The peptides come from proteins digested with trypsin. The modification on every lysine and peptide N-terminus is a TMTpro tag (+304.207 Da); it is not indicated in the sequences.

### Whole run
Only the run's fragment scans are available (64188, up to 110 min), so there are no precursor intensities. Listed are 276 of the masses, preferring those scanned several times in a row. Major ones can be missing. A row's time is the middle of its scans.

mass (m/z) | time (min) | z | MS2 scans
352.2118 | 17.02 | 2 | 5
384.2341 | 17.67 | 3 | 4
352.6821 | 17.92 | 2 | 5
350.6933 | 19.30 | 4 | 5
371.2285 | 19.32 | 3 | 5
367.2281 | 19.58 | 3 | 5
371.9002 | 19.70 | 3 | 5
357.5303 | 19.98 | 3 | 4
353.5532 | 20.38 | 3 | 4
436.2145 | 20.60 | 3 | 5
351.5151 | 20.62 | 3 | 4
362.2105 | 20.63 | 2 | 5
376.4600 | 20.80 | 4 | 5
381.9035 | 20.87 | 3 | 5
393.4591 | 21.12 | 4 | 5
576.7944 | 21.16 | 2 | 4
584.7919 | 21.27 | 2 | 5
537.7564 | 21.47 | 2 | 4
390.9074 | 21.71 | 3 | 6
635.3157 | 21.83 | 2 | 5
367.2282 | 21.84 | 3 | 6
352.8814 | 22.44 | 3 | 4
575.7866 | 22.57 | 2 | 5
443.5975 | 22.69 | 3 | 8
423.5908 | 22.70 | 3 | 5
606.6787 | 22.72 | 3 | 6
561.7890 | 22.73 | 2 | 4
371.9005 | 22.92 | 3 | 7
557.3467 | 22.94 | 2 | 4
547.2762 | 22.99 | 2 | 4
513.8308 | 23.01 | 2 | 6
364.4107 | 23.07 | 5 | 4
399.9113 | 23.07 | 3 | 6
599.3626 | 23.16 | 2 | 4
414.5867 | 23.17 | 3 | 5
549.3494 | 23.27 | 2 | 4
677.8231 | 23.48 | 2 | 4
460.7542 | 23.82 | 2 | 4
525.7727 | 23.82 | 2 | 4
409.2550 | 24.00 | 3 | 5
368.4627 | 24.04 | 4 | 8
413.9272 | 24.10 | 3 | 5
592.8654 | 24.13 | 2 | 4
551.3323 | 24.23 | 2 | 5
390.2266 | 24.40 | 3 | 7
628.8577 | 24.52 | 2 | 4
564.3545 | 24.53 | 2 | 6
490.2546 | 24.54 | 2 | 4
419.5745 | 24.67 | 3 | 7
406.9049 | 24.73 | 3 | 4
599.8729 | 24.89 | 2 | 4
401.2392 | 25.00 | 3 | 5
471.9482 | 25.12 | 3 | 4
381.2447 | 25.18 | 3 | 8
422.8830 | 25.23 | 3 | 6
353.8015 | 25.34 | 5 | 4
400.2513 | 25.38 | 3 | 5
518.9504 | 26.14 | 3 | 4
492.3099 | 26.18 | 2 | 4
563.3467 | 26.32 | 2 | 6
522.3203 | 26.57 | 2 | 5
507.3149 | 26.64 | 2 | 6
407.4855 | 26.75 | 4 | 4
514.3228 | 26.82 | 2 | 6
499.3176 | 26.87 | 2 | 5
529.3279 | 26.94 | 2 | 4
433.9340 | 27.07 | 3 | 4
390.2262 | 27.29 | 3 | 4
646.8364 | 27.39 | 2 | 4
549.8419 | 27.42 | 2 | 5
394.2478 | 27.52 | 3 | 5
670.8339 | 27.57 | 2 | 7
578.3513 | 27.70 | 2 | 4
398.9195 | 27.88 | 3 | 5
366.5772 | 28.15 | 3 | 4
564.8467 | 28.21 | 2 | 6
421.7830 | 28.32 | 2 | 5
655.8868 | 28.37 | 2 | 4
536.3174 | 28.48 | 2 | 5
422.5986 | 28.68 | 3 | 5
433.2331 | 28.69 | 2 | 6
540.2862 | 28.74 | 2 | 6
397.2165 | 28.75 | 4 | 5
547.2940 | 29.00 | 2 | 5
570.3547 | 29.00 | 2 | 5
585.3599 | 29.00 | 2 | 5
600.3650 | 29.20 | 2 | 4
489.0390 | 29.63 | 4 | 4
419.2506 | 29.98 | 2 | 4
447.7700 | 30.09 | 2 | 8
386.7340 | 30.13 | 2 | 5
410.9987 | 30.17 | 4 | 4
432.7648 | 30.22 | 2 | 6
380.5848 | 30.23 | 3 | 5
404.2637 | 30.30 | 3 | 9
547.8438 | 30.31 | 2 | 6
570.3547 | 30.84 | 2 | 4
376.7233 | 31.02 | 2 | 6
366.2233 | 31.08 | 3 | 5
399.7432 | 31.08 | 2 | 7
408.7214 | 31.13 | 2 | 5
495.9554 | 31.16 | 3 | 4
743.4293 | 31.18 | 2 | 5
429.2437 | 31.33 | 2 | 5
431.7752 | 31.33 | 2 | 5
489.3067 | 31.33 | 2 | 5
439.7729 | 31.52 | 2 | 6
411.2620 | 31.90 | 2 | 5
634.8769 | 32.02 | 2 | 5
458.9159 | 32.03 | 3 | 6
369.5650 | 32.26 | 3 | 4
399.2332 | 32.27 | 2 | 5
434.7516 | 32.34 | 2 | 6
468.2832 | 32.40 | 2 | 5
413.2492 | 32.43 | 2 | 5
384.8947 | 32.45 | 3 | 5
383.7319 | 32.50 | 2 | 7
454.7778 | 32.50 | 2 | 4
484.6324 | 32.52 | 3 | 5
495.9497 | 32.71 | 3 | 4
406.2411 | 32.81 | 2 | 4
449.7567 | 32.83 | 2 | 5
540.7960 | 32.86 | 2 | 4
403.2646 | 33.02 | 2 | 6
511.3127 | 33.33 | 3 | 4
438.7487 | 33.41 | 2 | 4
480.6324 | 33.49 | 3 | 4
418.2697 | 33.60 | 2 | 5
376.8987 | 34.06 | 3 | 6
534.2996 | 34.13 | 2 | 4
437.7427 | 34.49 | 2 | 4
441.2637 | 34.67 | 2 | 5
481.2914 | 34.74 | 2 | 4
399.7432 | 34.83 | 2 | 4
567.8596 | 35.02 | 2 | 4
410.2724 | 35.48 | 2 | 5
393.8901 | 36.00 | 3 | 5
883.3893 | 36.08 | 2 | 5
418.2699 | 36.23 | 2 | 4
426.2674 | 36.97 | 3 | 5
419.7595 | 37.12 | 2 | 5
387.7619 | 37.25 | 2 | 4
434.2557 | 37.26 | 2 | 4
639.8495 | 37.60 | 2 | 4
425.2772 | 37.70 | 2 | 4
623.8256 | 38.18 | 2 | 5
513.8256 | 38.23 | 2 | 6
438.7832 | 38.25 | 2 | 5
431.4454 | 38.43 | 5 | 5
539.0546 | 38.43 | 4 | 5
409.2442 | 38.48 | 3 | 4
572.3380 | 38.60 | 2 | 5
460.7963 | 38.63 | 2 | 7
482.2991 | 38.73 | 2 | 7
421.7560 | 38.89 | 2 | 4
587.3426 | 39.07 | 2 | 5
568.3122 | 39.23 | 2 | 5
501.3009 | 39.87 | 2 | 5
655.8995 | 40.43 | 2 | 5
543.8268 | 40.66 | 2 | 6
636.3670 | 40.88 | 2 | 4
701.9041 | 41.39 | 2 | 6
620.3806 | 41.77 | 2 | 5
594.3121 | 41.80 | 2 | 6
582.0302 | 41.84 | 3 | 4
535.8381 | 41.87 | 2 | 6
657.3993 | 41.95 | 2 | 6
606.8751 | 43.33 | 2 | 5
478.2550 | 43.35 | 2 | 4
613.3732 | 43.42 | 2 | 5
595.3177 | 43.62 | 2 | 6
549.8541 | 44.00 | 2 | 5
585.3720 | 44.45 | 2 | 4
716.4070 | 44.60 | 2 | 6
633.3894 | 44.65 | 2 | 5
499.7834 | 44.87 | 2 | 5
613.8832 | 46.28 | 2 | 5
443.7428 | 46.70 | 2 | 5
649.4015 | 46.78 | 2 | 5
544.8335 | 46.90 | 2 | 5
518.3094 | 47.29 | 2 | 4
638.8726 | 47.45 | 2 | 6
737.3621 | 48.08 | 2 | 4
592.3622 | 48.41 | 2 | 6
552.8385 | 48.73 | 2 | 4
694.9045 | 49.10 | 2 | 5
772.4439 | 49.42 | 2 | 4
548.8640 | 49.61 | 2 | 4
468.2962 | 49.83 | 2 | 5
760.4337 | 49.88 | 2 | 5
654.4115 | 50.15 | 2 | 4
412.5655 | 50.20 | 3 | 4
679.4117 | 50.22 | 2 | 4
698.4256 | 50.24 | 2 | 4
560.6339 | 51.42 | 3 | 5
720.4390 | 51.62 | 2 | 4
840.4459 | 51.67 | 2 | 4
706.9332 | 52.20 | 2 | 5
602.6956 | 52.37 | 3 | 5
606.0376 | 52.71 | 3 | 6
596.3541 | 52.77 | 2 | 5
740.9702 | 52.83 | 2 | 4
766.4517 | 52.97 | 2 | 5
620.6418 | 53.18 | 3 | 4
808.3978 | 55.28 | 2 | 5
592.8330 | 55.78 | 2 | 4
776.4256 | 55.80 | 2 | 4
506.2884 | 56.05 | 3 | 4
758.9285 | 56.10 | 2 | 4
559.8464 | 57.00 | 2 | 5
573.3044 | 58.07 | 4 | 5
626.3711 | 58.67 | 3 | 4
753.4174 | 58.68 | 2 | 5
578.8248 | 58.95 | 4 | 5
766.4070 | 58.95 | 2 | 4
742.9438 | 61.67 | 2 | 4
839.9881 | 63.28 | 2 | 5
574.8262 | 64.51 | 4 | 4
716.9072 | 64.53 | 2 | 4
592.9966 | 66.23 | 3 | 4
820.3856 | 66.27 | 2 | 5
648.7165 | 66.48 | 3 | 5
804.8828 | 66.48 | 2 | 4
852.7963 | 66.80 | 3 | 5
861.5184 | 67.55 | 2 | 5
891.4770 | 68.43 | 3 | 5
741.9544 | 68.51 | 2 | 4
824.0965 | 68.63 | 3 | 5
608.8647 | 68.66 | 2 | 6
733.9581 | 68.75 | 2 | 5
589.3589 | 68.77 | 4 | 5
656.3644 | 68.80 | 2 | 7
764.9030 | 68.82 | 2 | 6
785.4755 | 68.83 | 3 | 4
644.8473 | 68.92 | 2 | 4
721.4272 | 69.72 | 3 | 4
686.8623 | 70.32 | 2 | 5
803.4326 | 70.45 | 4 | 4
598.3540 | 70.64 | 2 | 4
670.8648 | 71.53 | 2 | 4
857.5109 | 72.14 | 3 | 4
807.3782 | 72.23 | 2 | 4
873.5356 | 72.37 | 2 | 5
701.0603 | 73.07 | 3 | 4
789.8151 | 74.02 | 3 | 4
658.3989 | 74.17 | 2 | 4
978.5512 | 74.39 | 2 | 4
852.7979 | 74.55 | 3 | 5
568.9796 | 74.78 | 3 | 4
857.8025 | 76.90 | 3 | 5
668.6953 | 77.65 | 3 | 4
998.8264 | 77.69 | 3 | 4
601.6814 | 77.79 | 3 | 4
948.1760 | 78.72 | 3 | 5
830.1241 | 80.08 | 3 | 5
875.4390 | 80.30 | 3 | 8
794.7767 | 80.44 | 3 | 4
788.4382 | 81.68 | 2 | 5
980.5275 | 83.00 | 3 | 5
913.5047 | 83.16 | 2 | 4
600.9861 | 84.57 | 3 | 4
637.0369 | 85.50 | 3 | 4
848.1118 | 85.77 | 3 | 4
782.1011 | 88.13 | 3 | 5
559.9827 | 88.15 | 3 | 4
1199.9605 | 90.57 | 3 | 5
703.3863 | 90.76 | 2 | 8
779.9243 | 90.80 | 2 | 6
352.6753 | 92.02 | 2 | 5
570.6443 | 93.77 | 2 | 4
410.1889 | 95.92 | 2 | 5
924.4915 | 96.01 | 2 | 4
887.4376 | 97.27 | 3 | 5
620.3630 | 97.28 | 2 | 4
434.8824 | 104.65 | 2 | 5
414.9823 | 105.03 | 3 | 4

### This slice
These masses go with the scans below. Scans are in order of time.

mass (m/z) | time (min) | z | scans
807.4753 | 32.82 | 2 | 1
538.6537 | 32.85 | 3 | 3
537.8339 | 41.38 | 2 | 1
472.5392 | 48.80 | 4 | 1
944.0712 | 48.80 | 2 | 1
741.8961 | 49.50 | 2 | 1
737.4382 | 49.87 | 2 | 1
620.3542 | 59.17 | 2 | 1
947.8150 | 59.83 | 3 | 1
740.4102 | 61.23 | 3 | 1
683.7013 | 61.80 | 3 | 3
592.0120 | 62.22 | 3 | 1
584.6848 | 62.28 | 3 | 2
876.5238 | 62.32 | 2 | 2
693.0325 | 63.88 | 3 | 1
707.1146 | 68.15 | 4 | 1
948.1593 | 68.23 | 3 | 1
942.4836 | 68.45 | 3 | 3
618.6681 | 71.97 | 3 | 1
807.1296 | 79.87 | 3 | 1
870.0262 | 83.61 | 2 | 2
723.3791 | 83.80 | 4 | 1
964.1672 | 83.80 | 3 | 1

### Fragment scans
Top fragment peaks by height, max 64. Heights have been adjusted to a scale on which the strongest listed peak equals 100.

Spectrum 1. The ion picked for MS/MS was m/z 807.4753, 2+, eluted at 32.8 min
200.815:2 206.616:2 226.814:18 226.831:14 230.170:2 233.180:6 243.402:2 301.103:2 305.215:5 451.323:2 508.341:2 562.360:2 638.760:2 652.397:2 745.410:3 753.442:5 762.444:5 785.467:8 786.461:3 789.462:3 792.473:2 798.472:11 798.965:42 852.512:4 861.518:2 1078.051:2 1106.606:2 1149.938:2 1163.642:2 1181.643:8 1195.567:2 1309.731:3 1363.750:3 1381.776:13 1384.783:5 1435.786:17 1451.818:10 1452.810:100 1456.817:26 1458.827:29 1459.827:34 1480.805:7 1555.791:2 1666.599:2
Best hit: TRAEVTGSGK
Assignment confidence: almost certain, 99%
Annotated peaks: y1+ = 451.323, y2+ = 508.341, y4+ = 652.397, y5+ = 753.442, y6+ = 852.512, b2+ = 562.360, b4+ = 762.444, b5+ = 861.518, b8+ = 1106.606, b9+ = 1163.642, b4-NH3+ = 745.410, precursor-H2O++ = 798.472, precursor-NH3++ = 798.965, intact tag = 305.215

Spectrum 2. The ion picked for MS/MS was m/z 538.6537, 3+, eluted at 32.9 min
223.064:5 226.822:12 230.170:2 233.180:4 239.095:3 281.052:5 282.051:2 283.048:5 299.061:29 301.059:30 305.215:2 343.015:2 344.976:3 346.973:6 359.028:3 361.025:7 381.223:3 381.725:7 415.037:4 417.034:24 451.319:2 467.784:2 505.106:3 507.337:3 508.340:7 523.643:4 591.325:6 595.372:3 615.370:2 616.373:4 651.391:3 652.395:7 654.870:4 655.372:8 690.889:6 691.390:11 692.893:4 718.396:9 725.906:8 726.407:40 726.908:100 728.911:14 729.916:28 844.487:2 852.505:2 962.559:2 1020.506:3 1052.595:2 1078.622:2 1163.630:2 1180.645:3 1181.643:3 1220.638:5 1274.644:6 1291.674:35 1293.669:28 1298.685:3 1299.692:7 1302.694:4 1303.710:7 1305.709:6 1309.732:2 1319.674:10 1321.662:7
Same neutral mass as scan 1, at another charge and at about the same time. Shared peaks include that scan's b9+, y1+, y2+, y4+ and y6+.
Best hit: TRAEVTGSGK
Assignment confidence: highly likely, 90%
Annotated peaks: y1+ = 451.319, y2+ = 508.340, y3+ = 595.372, y4+ = 652.395, y6+ = 852.505, y8+ = 1052.595, b4++ = 381.725, b6+ = 962.559, b9+ = 1163.630, b3-NH3+ = 616.373, b5-NH3+ = 844.487, intact tag = 305.215

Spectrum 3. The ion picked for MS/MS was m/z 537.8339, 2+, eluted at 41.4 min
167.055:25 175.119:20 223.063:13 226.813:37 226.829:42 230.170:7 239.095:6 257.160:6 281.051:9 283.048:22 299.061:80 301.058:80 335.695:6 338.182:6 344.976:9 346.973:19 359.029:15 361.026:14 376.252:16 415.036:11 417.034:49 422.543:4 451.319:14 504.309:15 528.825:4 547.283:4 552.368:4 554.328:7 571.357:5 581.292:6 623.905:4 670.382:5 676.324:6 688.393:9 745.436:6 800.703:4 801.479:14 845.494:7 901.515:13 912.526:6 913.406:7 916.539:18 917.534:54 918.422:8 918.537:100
Best hit: AQPSLVR
Assignment confidence: highly likely, 90%
Annotated peaks: y1+ = 175.119, y5+ = 571.357, b1+ = 376.252, b2+ = 504.309, b4+ = 688.393, b5+ = 801.479, y2-NH3+ = 257.160, y5-NH3+ = 554.328, b4-H2O+ = 670.382, precursor-H2O++ = 528.825

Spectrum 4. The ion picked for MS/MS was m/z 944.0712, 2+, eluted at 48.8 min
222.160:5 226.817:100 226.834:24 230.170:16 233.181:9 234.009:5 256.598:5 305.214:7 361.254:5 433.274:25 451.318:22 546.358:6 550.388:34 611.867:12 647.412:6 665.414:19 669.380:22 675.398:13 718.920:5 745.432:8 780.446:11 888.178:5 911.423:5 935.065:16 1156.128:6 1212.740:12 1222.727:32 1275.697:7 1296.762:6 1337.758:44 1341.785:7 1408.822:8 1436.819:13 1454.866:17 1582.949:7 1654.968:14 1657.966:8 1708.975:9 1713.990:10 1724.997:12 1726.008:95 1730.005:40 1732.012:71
Best hit: QLEKDDVK
Assignment confidence: almost certain, 99%
Annotated peaks: y1+ = 451.318, y2+ = 550.388, y3+ = 665.414, y4+ = 780.446, y5+ = 1212.740, y6+ = 1341.785, y7+ = 1454.866, b1+ = 433.274, b2+ = 546.358, b3+ = 675.398, b5+ = 1222.727, b5++ = 611.867, b6+ = 1337.758, b6++ = 669.380, b7+ = 1436.819, b7++ = 718.920, a3+ = 647.412, a7+ = 1408.822, precursor-H2O++ = 935.065, intact tag = 305.214

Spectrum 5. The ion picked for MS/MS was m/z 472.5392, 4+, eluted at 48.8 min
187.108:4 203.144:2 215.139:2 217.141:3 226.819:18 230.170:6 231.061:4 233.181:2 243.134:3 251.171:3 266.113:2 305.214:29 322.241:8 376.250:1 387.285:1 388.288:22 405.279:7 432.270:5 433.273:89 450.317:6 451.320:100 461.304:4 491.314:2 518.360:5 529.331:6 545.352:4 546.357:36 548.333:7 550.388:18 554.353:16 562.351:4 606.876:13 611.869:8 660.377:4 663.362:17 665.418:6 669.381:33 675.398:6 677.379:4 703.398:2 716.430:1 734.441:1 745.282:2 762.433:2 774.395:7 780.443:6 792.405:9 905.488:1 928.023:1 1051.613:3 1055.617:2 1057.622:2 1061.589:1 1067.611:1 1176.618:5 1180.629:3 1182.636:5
Same neutral mass as scan 4, at another charge and at about the same time. Shared peaks include scan 4's b2+, b3+, b5++, b6++, y1+, y2+, y3+ and y4+.
Best hit: QLEKDDVK
Assignment confidence: almost certain, 99%
Annotated peaks: y1+ = 451.320, y2+ = 550.388, y3+ = 665.418, y4+ = 780.443, y5++ = 606.876, b1+ = 433.273, b2+ = 546.357, b3+ = 675.398, b4++ = 554.353, b5++ = 611.869, b6++ = 669.381, y4-H2O+ = 762.433, b2-NH3+ = 529.331, b4-H2O++ = 545.352, b6-H2O++ = 660.377, a1+ = 405.279, a2+ = 518.360, int(LE-CO) = 215.139, int(DD) = 231.061, int(LE) = 243.134, int(KD) = 548.333, int(EK) = 562.351, int(KDD) = 663.362, int(EKD) = 677.379, int(EKDD) = 792.405, intact tag = 305.214

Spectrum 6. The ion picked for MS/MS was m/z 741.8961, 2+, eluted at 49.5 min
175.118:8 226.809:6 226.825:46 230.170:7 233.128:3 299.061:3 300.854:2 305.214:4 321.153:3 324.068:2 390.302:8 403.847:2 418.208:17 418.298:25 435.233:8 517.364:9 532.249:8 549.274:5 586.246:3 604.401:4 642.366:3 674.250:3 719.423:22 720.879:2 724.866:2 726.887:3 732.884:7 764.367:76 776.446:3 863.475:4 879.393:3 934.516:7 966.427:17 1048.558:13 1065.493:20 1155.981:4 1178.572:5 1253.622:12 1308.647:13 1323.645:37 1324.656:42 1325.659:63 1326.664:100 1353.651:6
Best hit: LVSDGSANPYR
Assignment confidence: almost certain, 99%
Annotated peaks: y1+ = 175.118, y3+ = 435.233, y4+ = 549.274, y7+ = 764.367, y8+ = 879.393, y9+ = 966.427, y10+ = 1065.493, b1+ = 418.298, b2+ = 517.364, b3+ = 604.401, b4+ = 719.423, b5+ = 776.446, b6+ = 863.475, b7+ = 934.516, b8+ = 1048.558, y2-NH3+ = 321.153, y3-NH3+ = 418.208, y4-NH3+ = 532.249, a1+ = 390.302, precursor-H2O++ = 732.884, intact tag = 305.214

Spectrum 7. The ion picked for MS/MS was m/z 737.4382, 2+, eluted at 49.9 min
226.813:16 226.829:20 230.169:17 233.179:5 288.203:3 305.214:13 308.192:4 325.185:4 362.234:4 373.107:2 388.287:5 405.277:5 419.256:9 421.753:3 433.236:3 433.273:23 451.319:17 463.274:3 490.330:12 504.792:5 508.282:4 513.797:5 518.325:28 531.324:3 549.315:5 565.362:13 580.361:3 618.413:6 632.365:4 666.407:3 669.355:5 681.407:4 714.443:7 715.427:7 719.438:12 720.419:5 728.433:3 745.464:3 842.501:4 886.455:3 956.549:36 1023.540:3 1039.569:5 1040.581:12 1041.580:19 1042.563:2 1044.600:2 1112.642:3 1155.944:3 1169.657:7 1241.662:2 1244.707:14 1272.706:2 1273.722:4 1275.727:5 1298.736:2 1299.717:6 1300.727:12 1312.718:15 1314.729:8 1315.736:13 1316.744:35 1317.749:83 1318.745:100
Best hit: GGVPVQTTAAIR
Assignment confidence: almost certain, 99%
Annotated peaks: y2+ = 288.203, y5+ = 531.324, y6+ = 632.365, y9+ = 956.549, y11+ = 1112.642, b1+ = 362.234, b2+ = 419.256, b3+ = 518.325, b5+ = 714.443, b6+ = 842.501, b8+ = 1044.600, b10-NH3+ = 1169.657, a3+ = 490.330, precursor-H2O++ = 728.433, intact tag = 305.214

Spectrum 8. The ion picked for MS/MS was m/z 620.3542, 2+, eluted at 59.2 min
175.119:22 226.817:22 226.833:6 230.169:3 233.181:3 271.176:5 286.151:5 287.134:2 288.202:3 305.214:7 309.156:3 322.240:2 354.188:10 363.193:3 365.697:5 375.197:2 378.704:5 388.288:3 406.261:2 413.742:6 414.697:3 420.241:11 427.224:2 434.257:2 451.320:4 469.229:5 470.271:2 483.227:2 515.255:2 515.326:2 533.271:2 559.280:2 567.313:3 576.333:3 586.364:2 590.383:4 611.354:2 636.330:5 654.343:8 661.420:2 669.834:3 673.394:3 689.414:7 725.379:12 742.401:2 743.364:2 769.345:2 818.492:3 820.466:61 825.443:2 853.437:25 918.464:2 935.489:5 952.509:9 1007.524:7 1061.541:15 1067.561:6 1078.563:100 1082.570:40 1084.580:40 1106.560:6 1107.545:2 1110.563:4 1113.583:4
Best hit: DFSAQVLR
Assignment confidence: almost certain, 99%
Annotated peaks: y1+ = 175.119, y2+ = 288.202, y4+ = 515.326, y5+ = 586.364, y6+ = 673.394, y7+ = 820.466, b1+ = 420.241, b2+ = 567.313, b3+ = 654.343, b4+ = 725.379, b5+ = 853.437, b6+ = 952.509, y2-NH3+ = 271.176, b3-H2O+ = 636.330, b6-NH3+ = 935.489, a5+ = 825.443, precursor-H2O++ = 611.354, int(SAQ) = 287.134, intact tag = 305.214

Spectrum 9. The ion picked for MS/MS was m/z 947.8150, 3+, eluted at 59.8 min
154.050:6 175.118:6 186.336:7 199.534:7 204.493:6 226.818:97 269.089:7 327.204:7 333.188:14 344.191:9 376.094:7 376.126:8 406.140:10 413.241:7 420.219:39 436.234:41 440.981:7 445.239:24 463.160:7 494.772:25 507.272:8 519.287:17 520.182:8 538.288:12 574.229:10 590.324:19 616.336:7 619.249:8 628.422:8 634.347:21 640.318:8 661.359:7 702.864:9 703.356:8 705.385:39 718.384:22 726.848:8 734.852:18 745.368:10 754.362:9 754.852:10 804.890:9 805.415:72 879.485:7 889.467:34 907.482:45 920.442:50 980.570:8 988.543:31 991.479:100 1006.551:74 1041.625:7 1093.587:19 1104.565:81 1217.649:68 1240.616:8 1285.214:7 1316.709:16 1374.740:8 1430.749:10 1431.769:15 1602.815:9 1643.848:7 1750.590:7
Best hit: NGGTATTVSM[Oxidation]GNGGVLLADSGAAVSGTR
Assignment confidence: almost certain, 99%
Annotated peaks: y1+ = 175.118, y3+ = 333.188, y4+ = 420.219, y5+ = 519.287, y6+ = 590.324, y7+ = 661.359, y8+ = 718.384, y9+ = 805.415, y10+ = 920.442, y11+ = 991.479, y12+ = 1104.565, y13+ = 1217.649, y14+ = 1316.709, y16+ = 1430.749, b4+ = 634.347, b5+ = 705.385, b7+ = 907.482, b8+ = 1006.551, b9+ = 1093.587, b10+ = 1240.616, b4-H2O+ = 616.336, b7-H2O+ = 889.467, b8-H2O+ = 988.543, a7+ = 879.485, int(GGVL) = 327.204, int(M[Oxidation]GNG) = 376.126, int(SM[Oxidation]GN) = 406.140, int(LLAD) = 413.241

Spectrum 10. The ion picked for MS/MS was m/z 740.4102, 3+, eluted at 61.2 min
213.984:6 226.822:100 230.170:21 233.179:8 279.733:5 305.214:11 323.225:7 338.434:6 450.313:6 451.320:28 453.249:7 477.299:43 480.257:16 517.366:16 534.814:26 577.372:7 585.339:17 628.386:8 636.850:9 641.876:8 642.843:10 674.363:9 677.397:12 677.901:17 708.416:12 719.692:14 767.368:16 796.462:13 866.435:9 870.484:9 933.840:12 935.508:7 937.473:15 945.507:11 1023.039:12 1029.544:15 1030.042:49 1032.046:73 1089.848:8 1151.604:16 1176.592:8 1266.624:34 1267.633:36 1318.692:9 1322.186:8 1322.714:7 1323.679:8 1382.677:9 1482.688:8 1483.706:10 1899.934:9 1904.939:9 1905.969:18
Best hit: KTN[Deamidated]DTLAVTGEAFSR
Assignment confidence: almost certain, 98%
Annotated peaks: y4+ = 480.257, y7+ = 767.368, y8+ = 866.435, y9+ = 937.473, y11+ = 1151.604, y12+ = 1266.624, y14+ = 1482.688, b3++ = 477.299, b4++ = 534.814, b5++ = 585.339, b6++ = 641.876, b7++ = 677.397, b11++ = 870.484, intact tag = 305.214, b7++ iso1 = 677.901, y12+ iso1 = 1267.633

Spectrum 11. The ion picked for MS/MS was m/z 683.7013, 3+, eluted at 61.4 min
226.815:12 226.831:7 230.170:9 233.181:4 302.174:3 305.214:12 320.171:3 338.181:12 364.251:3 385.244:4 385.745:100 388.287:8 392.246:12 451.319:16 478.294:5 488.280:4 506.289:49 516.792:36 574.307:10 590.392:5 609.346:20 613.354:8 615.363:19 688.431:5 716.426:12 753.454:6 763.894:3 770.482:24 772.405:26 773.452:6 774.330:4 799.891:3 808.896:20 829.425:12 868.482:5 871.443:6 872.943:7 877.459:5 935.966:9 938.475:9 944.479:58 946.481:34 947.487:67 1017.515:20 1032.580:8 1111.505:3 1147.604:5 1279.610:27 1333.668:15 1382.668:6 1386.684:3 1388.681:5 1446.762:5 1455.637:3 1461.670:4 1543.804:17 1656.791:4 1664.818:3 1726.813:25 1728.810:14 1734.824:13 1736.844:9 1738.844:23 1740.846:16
Best hit: SNPLGEDFDYRK
Assignment confidence: almost certain, 99%
Annotated peaks: y1+ = 451.319, y3+ = 770.482, y3++ = 385.745, y5+ = 1032.580, y5++ = 516.792, y6+ = 1147.604, y6++ = 574.307, y8+ = 1333.668, y9+ = 1446.762, y10+ = 1543.804, y10++ = 772.405, y11++ = 829.425, b1+ = 392.246, b2+ = 506.289, b4+ = 716.426, b5+ = 773.452, b7+ = 1017.515, b9+ = 1279.610, b11++ = 799.891, y2-NH3+ = 590.392, y3-NH3+ = 753.454, y4-NH3+ = 868.482, y10-NH3++ = 763.894, b2-H2O+ = 488.280, a1+ = 364.251, a2+ = 478.294, a4+ = 688.431, int(YR) = 320.171, intact tag = 305.214

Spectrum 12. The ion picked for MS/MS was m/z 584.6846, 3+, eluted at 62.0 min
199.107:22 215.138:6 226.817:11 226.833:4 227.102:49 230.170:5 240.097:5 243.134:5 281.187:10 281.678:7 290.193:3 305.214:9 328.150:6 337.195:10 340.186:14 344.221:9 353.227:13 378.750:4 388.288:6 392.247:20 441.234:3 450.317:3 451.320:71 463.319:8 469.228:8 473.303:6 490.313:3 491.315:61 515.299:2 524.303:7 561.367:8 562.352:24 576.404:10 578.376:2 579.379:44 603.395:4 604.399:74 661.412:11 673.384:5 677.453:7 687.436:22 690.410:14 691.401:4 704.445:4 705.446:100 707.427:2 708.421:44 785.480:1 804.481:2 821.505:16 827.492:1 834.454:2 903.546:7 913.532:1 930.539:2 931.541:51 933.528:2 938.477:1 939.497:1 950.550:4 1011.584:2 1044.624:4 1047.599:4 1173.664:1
Best hit: SVITPEIEQK
Assignment confidence: almost certain, 99%
Annotated peaks: y1+ = 451.320, y2+ = 579.379, y2++ = 290.193, y3+ = 708.421, y4+ = 821.505, y5+ = 950.550, y6+ = 1047.599, y6++ = 524.303, b1+ = 392.247, b2+ = 491.315, b3+ = 604.399, b4+ = 705.446, b6+ = 931.541, b7+ = 1044.624, b8+ = 1173.664, y2-H2O+ = 561.367, y2-NH3+ = 562.352, y2-NH3++ = 281.678, y3-H2O+ = 690.410, y3-NH3+ = 691.401, y4-NH3+ = 804.481, y5-NH3+ = 933.528, y6-H2O++ = 515.299, b2-H2O+ = 473.303, b4-H2O+ = 687.436, b6-H2O+ = 913.532, a2+ = 463.319, a3+ = 576.404, a4+ = 677.453, a6+ = 903.546, int(TP) = 199.107, int(IT) = 215.138, int(PE) = 227.102, int(EI) = 243.134, int(TPE) = 328.150, int(PEI) = 340.186, int(ITPE) = 441.234, int(PEIE) = 469.228, intact tag = 305.214

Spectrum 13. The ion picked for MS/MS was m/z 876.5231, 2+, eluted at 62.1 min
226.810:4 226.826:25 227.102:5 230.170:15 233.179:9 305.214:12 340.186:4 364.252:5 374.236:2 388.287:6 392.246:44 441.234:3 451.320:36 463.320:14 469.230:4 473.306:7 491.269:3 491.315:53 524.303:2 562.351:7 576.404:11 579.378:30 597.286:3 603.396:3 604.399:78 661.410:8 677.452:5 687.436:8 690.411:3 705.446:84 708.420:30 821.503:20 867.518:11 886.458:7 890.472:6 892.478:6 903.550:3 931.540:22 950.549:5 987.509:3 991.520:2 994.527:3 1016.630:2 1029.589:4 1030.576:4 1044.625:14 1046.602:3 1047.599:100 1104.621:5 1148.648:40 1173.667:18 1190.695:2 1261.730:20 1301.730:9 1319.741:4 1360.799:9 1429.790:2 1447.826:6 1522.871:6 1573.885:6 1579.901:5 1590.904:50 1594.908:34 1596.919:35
Same neutral mass as scan 12, in a different charge state and at about the same time. The peaks in common include scan 12's b8+, y1+, y2+, y3+, y4+, y5+, y6+ and y6++.
Best hit: SVITPEIEQK
Assignment confidence: almost certain, 99%
Annotated peaks: y1+ = 451.320, y2+ = 579.378, y3+ = 708.420, y4+ = 821.503, y5+ = 950.549, y6+ = 1047.599, y6++ = 524.303, y7+ = 1148.648, y8+ = 1261.730, y9+ = 1360.799, b1+ = 392.246, b2+ = 491.315, b3+ = 604.399, b4+ = 705.446, b6+ = 931.540, b7+ = 1044.625, b8+ = 1173.667, b9+ = 1301.730, y2-NH3+ = 562.351, y3-H2O+ = 690.411, y6-H2O+ = 1029.589, y6-NH3+ = 1030.576, b2-H2O+ = 473.306, b4-H2O+ = 687.436, a1+ = 364.252, a2+ = 463.320, a3+ = 576.404, a4+ = 677.452, a6+ = 903.550, a7+ = 1016.630, precursor-H2O++ = 867.518, int(PE) = 227.102, int(PEI) = 340.186, int(ITPE) = 441.234, int(PEIE) = 469.230, int(PEIEQ) = 597.286, intact tag = 305.214

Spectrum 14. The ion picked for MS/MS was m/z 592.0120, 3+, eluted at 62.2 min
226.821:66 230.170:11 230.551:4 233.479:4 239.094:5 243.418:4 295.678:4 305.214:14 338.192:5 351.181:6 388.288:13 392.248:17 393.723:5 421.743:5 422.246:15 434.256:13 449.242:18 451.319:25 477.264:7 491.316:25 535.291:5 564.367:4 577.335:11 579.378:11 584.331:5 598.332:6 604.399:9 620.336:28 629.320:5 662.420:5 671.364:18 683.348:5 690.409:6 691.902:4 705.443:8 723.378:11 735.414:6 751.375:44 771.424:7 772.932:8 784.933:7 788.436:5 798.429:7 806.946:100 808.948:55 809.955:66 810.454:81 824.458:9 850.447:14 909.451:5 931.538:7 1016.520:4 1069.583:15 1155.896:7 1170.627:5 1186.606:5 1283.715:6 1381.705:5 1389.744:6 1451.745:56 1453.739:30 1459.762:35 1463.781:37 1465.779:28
Best hit: SVITPEIEQK plus a sodium ion in place of a proton (+21.982 Da), site not determined
Assignment confidence: about even, 40%
Annotated peaks: y1+ = 451.319, y2+ = 579.378, y4++ = 422.246, y6+ = 1069.583, y6++ = 535.291, y7+ = 1170.627, y8+ = 1283.715, y9++ = 691.902, b1+ = 392.248, b2+ = 491.316, b3+ = 604.399, b4+ = 705.443, b6+ = 931.538, intact tag = 305.214

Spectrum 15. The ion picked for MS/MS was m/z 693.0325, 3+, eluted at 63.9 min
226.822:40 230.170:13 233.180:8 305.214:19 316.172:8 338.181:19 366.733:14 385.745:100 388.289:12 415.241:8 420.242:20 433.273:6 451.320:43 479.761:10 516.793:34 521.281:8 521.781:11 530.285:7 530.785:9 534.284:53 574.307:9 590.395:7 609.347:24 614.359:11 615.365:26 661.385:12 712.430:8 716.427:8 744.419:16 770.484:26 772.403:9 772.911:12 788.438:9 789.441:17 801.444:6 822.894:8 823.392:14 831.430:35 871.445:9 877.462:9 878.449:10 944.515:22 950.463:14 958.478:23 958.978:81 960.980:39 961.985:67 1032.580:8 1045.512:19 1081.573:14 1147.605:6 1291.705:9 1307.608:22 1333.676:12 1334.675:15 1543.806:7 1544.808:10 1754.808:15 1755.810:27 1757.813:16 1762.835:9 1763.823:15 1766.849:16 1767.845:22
Compared with scan 11, this peptide measures about 27.99 Da heavier. Shared peaks include that scan's y3++, y5+, y5++, y6+, y6++, y8+, y10+ and y10++. Shifted by that mass: scan 11's b1+ to 420.242, b2+ to 534.284, b4+ to 744.419, b5+ to 801.444, b7+ to 1045.512.
Best hit: S[Formyl]NPLGEDFDYRK
Assignment confidence: highly likely, 90%
Annotated peaks: y1+ = 451.320, y3+ = 770.484, y3++ = 385.745, y5+ = 1032.580, y5++ = 516.793, y6+ = 1147.605, y6++ = 574.307, y8+ = 1333.676, y10+ = 1543.806, y10++ = 772.403, b1+ = 420.242, b2+ = 534.284, b4+ = 744.419, b5+ = 801.444, b7+ = 1045.512, b9+ = 1307.608, y2-NH3+ = 590.395, a4+ = 716.427, intact tag = 305.214, y10++ iso1 = 772.911, y8+ iso1 = 1334.675, y10+ iso1 = 1544.808

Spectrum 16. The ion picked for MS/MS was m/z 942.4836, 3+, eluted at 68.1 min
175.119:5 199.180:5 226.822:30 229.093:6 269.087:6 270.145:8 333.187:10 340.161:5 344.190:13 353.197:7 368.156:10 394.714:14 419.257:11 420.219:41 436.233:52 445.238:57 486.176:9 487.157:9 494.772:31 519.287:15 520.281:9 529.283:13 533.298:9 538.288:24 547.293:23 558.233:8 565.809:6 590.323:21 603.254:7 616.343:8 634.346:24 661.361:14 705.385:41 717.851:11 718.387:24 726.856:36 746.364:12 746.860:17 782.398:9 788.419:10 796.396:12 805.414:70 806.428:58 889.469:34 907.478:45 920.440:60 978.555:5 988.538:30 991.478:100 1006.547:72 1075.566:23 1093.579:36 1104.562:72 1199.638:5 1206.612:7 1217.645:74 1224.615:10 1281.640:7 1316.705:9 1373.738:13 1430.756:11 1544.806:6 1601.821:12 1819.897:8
Against scan 9, this peptide measures about 15.99 Da lighter. Recurring here: that scan's y8+, y9+, y10+, y11+, y12+, y13+, y14+ and y16+. Shifted by that mass: that scan's b10+ to 1224.615.
Best hit: NGGTATTVSMGNGGVLLADSGAAVSGTR
Assignment confidence: almost certain, 99%
Annotated peaks: y1+ = 175.119, y3+ = 333.187, y4+ = 420.219, y5+ = 519.287, y6+ = 590.323, y7+ = 661.361, y8+ = 718.387, y9+ = 805.414, y10+ = 920.440, y11+ = 991.478, y12+ = 1104.562, y13+ = 1217.645, y14+ = 1316.705, y15+ = 1373.738, y16+ = 1430.756, y17+ = 1544.806, y18+ = 1601.821, y20+ = 1819.897, b1+ = 419.257, b3+ = 533.298, b4+ = 634.346, b5+ = 705.385, b6+ = 806.428, b7+ = 907.478, b8+ = 1006.547, b9+ = 1093.579, b10+ = 1224.615, b11+ = 1281.640, y13-H2O+ = 1199.638, b6-H2O+ = 788.419, b7-H2O+ = 889.469, b8-H2O+ = 988.538, b9-H2O+ = 1075.566, b10-H2O+ = 1206.612, a8+ = 978.555, int(GNG) = 229.093

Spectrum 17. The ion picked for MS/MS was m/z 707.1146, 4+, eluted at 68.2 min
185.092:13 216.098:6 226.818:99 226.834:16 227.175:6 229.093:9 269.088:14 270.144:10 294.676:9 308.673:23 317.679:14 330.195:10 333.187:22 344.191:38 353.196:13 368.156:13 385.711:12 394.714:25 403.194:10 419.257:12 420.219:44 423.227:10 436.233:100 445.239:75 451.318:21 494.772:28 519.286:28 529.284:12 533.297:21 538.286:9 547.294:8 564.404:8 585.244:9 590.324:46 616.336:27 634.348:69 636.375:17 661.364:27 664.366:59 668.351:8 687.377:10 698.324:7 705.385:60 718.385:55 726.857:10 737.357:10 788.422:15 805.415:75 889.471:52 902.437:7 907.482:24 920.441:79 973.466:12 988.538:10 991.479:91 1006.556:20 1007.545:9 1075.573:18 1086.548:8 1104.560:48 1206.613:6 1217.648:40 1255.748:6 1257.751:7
The same neutral mass as scan 16, in a different charge state and at about the same time. The peaks in common include that scan's y6+, y7+, y8+, y9+, y10+, y11+, y12+ and y13+.
Best hit: NGGTATTVSMGNGGVLLADSGAAVSGTR
Assignment confidence: almost certain, 99%
Annotated peaks: y3+ = 333.187, y4+ = 420.219, y5+ = 519.286, y6+ = 590.324, y7+ = 661.364, y8+ = 718.385, y9+ = 805.415, y10+ = 920.441, y11+ = 991.479, y12+ = 1104.560, y13+ = 1217.648, y15++ = 687.377, b1+ = 419.257, b3+ = 533.297, b4+ = 634.348, b5+ = 705.385, b7+ = 907.482, b8+ = 1006.556, y4-NH3+ = 403.194, y10-H2O+ = 902.437, y11-H2O+ = 973.466, y12-H2O+ = 1086.548, b4-H2O+ = 616.336, b6-H2O+ = 788.422, b7-H2O+ = 889.471, b8-H2O+ = 988.538, b9-H2O+ = 1075.573, b10-H2O+ = 1206.613, int(GGT) = 216.098, int(LL) = 227.175, int(GNG) = 229.093

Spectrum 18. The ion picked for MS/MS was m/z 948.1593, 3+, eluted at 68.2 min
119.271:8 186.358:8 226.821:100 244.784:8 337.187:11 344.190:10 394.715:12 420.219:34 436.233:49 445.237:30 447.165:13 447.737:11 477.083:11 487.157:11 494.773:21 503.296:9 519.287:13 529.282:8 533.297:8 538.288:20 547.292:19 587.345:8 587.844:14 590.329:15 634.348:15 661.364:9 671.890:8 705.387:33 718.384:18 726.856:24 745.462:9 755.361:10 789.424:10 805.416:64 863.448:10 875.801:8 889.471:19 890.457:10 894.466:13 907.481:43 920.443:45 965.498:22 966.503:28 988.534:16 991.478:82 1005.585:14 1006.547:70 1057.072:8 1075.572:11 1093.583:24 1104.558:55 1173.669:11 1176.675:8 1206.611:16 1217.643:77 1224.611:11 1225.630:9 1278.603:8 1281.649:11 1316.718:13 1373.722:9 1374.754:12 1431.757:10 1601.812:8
Best hit: NGGTATTVSM[Oxidation]GNGGVLLADSGAAVSGTR at M+1
Assignment confidence: more likely than not, 80%
Other candidates: NGGTATTVSM[Oxidation]GN[Deamidated]GGVLLADSGAAVSGTR, less likely, 5%
A deamidated peptide is hard to tell from a heavier isotope of the unmodified one.
Annotated peaks for the first candidate: y4+ = 420.219, y5+ = 519.287, y6+ = 590.329, y7+ = 661.364, y8+ = 718.384, y9+ = 805.416, y10+ = 920.443, y11+ = 991.478, y12+ = 1104.558, y13+ = 1217.643, y14+ = 1316.718, y15+ = 1373.722, y18+ = 1601.812, b3+ = 533.297, b4+ = 634.348, b5+ = 705.387, b7+ = 907.481, b8+ = 1006.547, b9+ = 1093.583, b7-H2O+ = 889.471, b7-NH3+ = 890.457, b8-H2O+ = 988.534, b9-H2O+ = 1075.572

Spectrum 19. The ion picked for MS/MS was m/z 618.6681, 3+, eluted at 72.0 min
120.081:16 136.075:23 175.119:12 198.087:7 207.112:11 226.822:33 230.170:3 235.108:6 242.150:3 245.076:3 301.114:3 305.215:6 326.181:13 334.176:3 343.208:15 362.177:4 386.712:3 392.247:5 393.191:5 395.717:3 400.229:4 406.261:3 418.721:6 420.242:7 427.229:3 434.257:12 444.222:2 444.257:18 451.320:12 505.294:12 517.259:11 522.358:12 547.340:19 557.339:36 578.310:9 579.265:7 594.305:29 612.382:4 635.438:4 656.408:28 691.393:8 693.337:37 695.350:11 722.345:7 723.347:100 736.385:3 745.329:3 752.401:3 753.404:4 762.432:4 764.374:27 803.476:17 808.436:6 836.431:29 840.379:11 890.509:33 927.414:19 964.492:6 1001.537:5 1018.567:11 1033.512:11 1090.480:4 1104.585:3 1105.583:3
Best hit: SSDEIQSFVLTPAR
Assignment confidence: almost certain, 99%
Annotated peaks: y1+ = 175.119, y3+ = 343.208, y4+ = 444.257, y5+ = 557.339, y6+ = 656.408, y7+ = 803.476, y8+ = 890.509, y9+ = 1018.567, b1+ = 392.247, b3+ = 594.305, b4+ = 723.347, b5+ = 836.431, b6+ = 964.492, y3-NH3+ = 326.181, y4-NH3+ = 427.229, y9-NH3+ = 1001.537, b7-H2O+ = 1033.512, a4+ = 695.350, a5+ = 808.436, int(SF-CO) = 207.112, int(SF) = 235.108, int(IQ) = 242.150, int(DE) = 245.076, int(SFV) = 334.176, F immonium = 120.081, intact tag = 305.215
Another precursor seems to contribute: DTGDAYSFNWSMR, charge 3, m/z 618.62; its peaks: y3+ = 393.191, b3+ = 578.310, b4+ = 693.337, b5+ = 764.374, y6+ = 840.379, y7+ = 927.414, y8+ = 1090.480

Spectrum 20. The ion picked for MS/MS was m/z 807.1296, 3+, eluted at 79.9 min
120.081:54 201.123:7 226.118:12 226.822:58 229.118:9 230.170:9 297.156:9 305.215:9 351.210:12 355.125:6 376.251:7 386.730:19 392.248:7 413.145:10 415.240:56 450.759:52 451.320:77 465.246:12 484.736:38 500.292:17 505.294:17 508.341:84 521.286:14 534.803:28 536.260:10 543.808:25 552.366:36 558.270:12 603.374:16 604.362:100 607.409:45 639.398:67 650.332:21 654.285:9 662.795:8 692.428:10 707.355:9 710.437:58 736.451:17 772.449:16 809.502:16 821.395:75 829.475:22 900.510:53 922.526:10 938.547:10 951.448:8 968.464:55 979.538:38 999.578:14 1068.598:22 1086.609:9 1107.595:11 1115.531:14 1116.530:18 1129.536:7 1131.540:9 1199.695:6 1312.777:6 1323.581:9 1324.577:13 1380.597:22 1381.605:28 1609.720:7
Best hit: AEVPAGAVSLLQGDAEVGK
Assignment confidence: almost certain, 99%
Annotated peaks: y1+ = 451.320, y2+ = 508.341, y3+ = 607.409, y4+ = 736.451, y7+ = 979.538, y8+ = 1107.595, b1+ = 376.251, b2+ = 505.294, b3+ = 604.362, b5+ = 772.449, b6+ = 829.475, b7+ = 900.510, b8+ = 999.578, b9+ = 1086.609, b10+ = 1199.695, b11+ = 1312.777, b9-H2O+ = 1068.598, int(PAG) = 226.118, int(PAGA) = 297.156, intact tag = 305.215

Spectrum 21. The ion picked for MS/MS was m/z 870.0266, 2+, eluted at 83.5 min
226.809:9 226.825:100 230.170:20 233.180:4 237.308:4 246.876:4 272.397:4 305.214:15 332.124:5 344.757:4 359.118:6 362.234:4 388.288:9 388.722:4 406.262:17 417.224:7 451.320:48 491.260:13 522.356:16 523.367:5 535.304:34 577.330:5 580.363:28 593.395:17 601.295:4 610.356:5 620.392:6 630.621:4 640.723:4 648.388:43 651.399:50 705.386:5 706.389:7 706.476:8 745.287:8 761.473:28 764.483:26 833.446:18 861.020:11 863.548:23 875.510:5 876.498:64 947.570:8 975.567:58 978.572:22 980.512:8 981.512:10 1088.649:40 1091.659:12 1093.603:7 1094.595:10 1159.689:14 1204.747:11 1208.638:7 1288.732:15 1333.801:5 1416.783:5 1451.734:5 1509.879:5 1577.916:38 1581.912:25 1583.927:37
Best hit: TQ[Deamidated]LIDVIAEK
Assignment confidence: almost certain, 99%
Annotated peaks: y1+ = 451.320, y2+ = 580.363, y3+ = 651.399, y4+ = 764.483, y5+ = 863.548, y6+ = 978.572, y7+ = 1091.659, y8+ = 1204.747, y9+ = 1333.801, b1+ = 406.262, b2+ = 535.304, b3+ = 648.388, b4+ = 761.473, b5+ = 876.498, b6+ = 975.567, b7+ = 1088.649, b8+ = 1159.689, b9+ = 1288.732, a3+ = 620.392, a6+ = 947.570, precursor-H2O++ = 861.020, intact tag = 305.214

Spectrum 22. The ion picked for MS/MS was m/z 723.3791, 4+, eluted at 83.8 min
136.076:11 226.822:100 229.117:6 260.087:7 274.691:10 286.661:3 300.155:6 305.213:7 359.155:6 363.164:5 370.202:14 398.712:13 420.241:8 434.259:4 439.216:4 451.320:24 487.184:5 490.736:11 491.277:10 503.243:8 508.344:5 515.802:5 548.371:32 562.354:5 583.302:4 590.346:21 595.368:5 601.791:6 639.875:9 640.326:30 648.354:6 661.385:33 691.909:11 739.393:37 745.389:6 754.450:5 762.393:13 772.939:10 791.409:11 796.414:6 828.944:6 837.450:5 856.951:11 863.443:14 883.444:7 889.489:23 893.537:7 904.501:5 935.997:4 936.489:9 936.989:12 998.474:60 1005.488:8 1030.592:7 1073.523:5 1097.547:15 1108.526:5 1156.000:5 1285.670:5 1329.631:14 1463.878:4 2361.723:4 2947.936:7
Best hit: EGVALDMGTGFDDFRDLAQPK
Assignment confidence: almost certain, 99%
Annotated peaks: y1+ = 451.320, y2+ = 548.371, y2++ = 274.691, y8++ = 639.875, y12++ = 856.951, y14++ = 935.997, b1+ = 434.259, b2+ = 491.277, b3+ = 590.346, b4+ = 661.385, b6+ = 889.489, a3+ = 562.354, int(ALD) = 300.155, int(GTGF) = 363.164, intact tag = 305.213

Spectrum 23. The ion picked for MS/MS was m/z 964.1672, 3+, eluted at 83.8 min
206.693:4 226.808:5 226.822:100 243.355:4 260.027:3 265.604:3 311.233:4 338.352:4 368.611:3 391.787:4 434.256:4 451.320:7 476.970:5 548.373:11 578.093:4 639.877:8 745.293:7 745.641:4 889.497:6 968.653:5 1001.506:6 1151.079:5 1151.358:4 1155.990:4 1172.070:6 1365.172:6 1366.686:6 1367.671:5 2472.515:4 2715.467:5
Same neutral mass as scan 22, in a different charge state and at about the same time. Recurring here: that scan's b1+, b6+, y1+, y2+ and y8++.
Best hit: EGVALDMGTGFDDFRDLAQPK
Assignment confidence: highly likely, 90%
Annotated peaks: y1+ = 451.320, y2+ = 548.373, y8++ = 639.877, y15++ = 1001.506, y18++ = 1151.079, b1+ = 434.256, b6+ = 889.497, b19++ = 1172.070

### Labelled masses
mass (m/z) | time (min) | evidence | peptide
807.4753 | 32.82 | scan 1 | TRAEVTGSGK
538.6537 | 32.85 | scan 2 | TRAEVTGSGK
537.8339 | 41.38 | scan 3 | AQPSLVR
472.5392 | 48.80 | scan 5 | QLEKDDVK
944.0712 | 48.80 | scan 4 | QLEKDDVK
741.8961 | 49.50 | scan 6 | LVSDGSANPYR
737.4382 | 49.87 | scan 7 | GGVPVQTTAAIR
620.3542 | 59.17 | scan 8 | DFSAQVLR
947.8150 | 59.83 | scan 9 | NGGTATTVSM[Oxidation]GNGGVLLADSGAAVSGTR
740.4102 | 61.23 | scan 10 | KTN[Deamidated]DTLAVTGEAFSR
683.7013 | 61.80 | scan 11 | SNPLGEDFDYRK
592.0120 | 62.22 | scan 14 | SVITPEIEQK with a sodium ion in place of a proton (+21.982 Da) (unlocalised) (only a guess)
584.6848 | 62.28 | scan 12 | SVITPEIEQK
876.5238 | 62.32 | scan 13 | SVITPEIEQK
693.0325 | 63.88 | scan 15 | S[Formyl]NPLGEDFDYRK
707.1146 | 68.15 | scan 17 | NGGTATTVSMGNGGVLLADSGAAVSGTR
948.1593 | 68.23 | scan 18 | NGGTATTVSM[Oxidation]GNGGVLLADSGAAVSGTR at M+1 (uncertain)
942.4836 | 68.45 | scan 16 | NGGTATTVSMGNGGVLLADSGAAVSGTR
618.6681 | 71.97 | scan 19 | SSDEIQSFVLTPAR
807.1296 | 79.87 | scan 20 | AEVPAGAVSLLQGDAEVGK
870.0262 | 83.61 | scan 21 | TQ[Deamidated]LIDVIAEK
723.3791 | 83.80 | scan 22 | EGVALDMGTGFDDFRDLAQPK
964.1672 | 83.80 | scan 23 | EGVALDMGTGFDDFRDLAQPK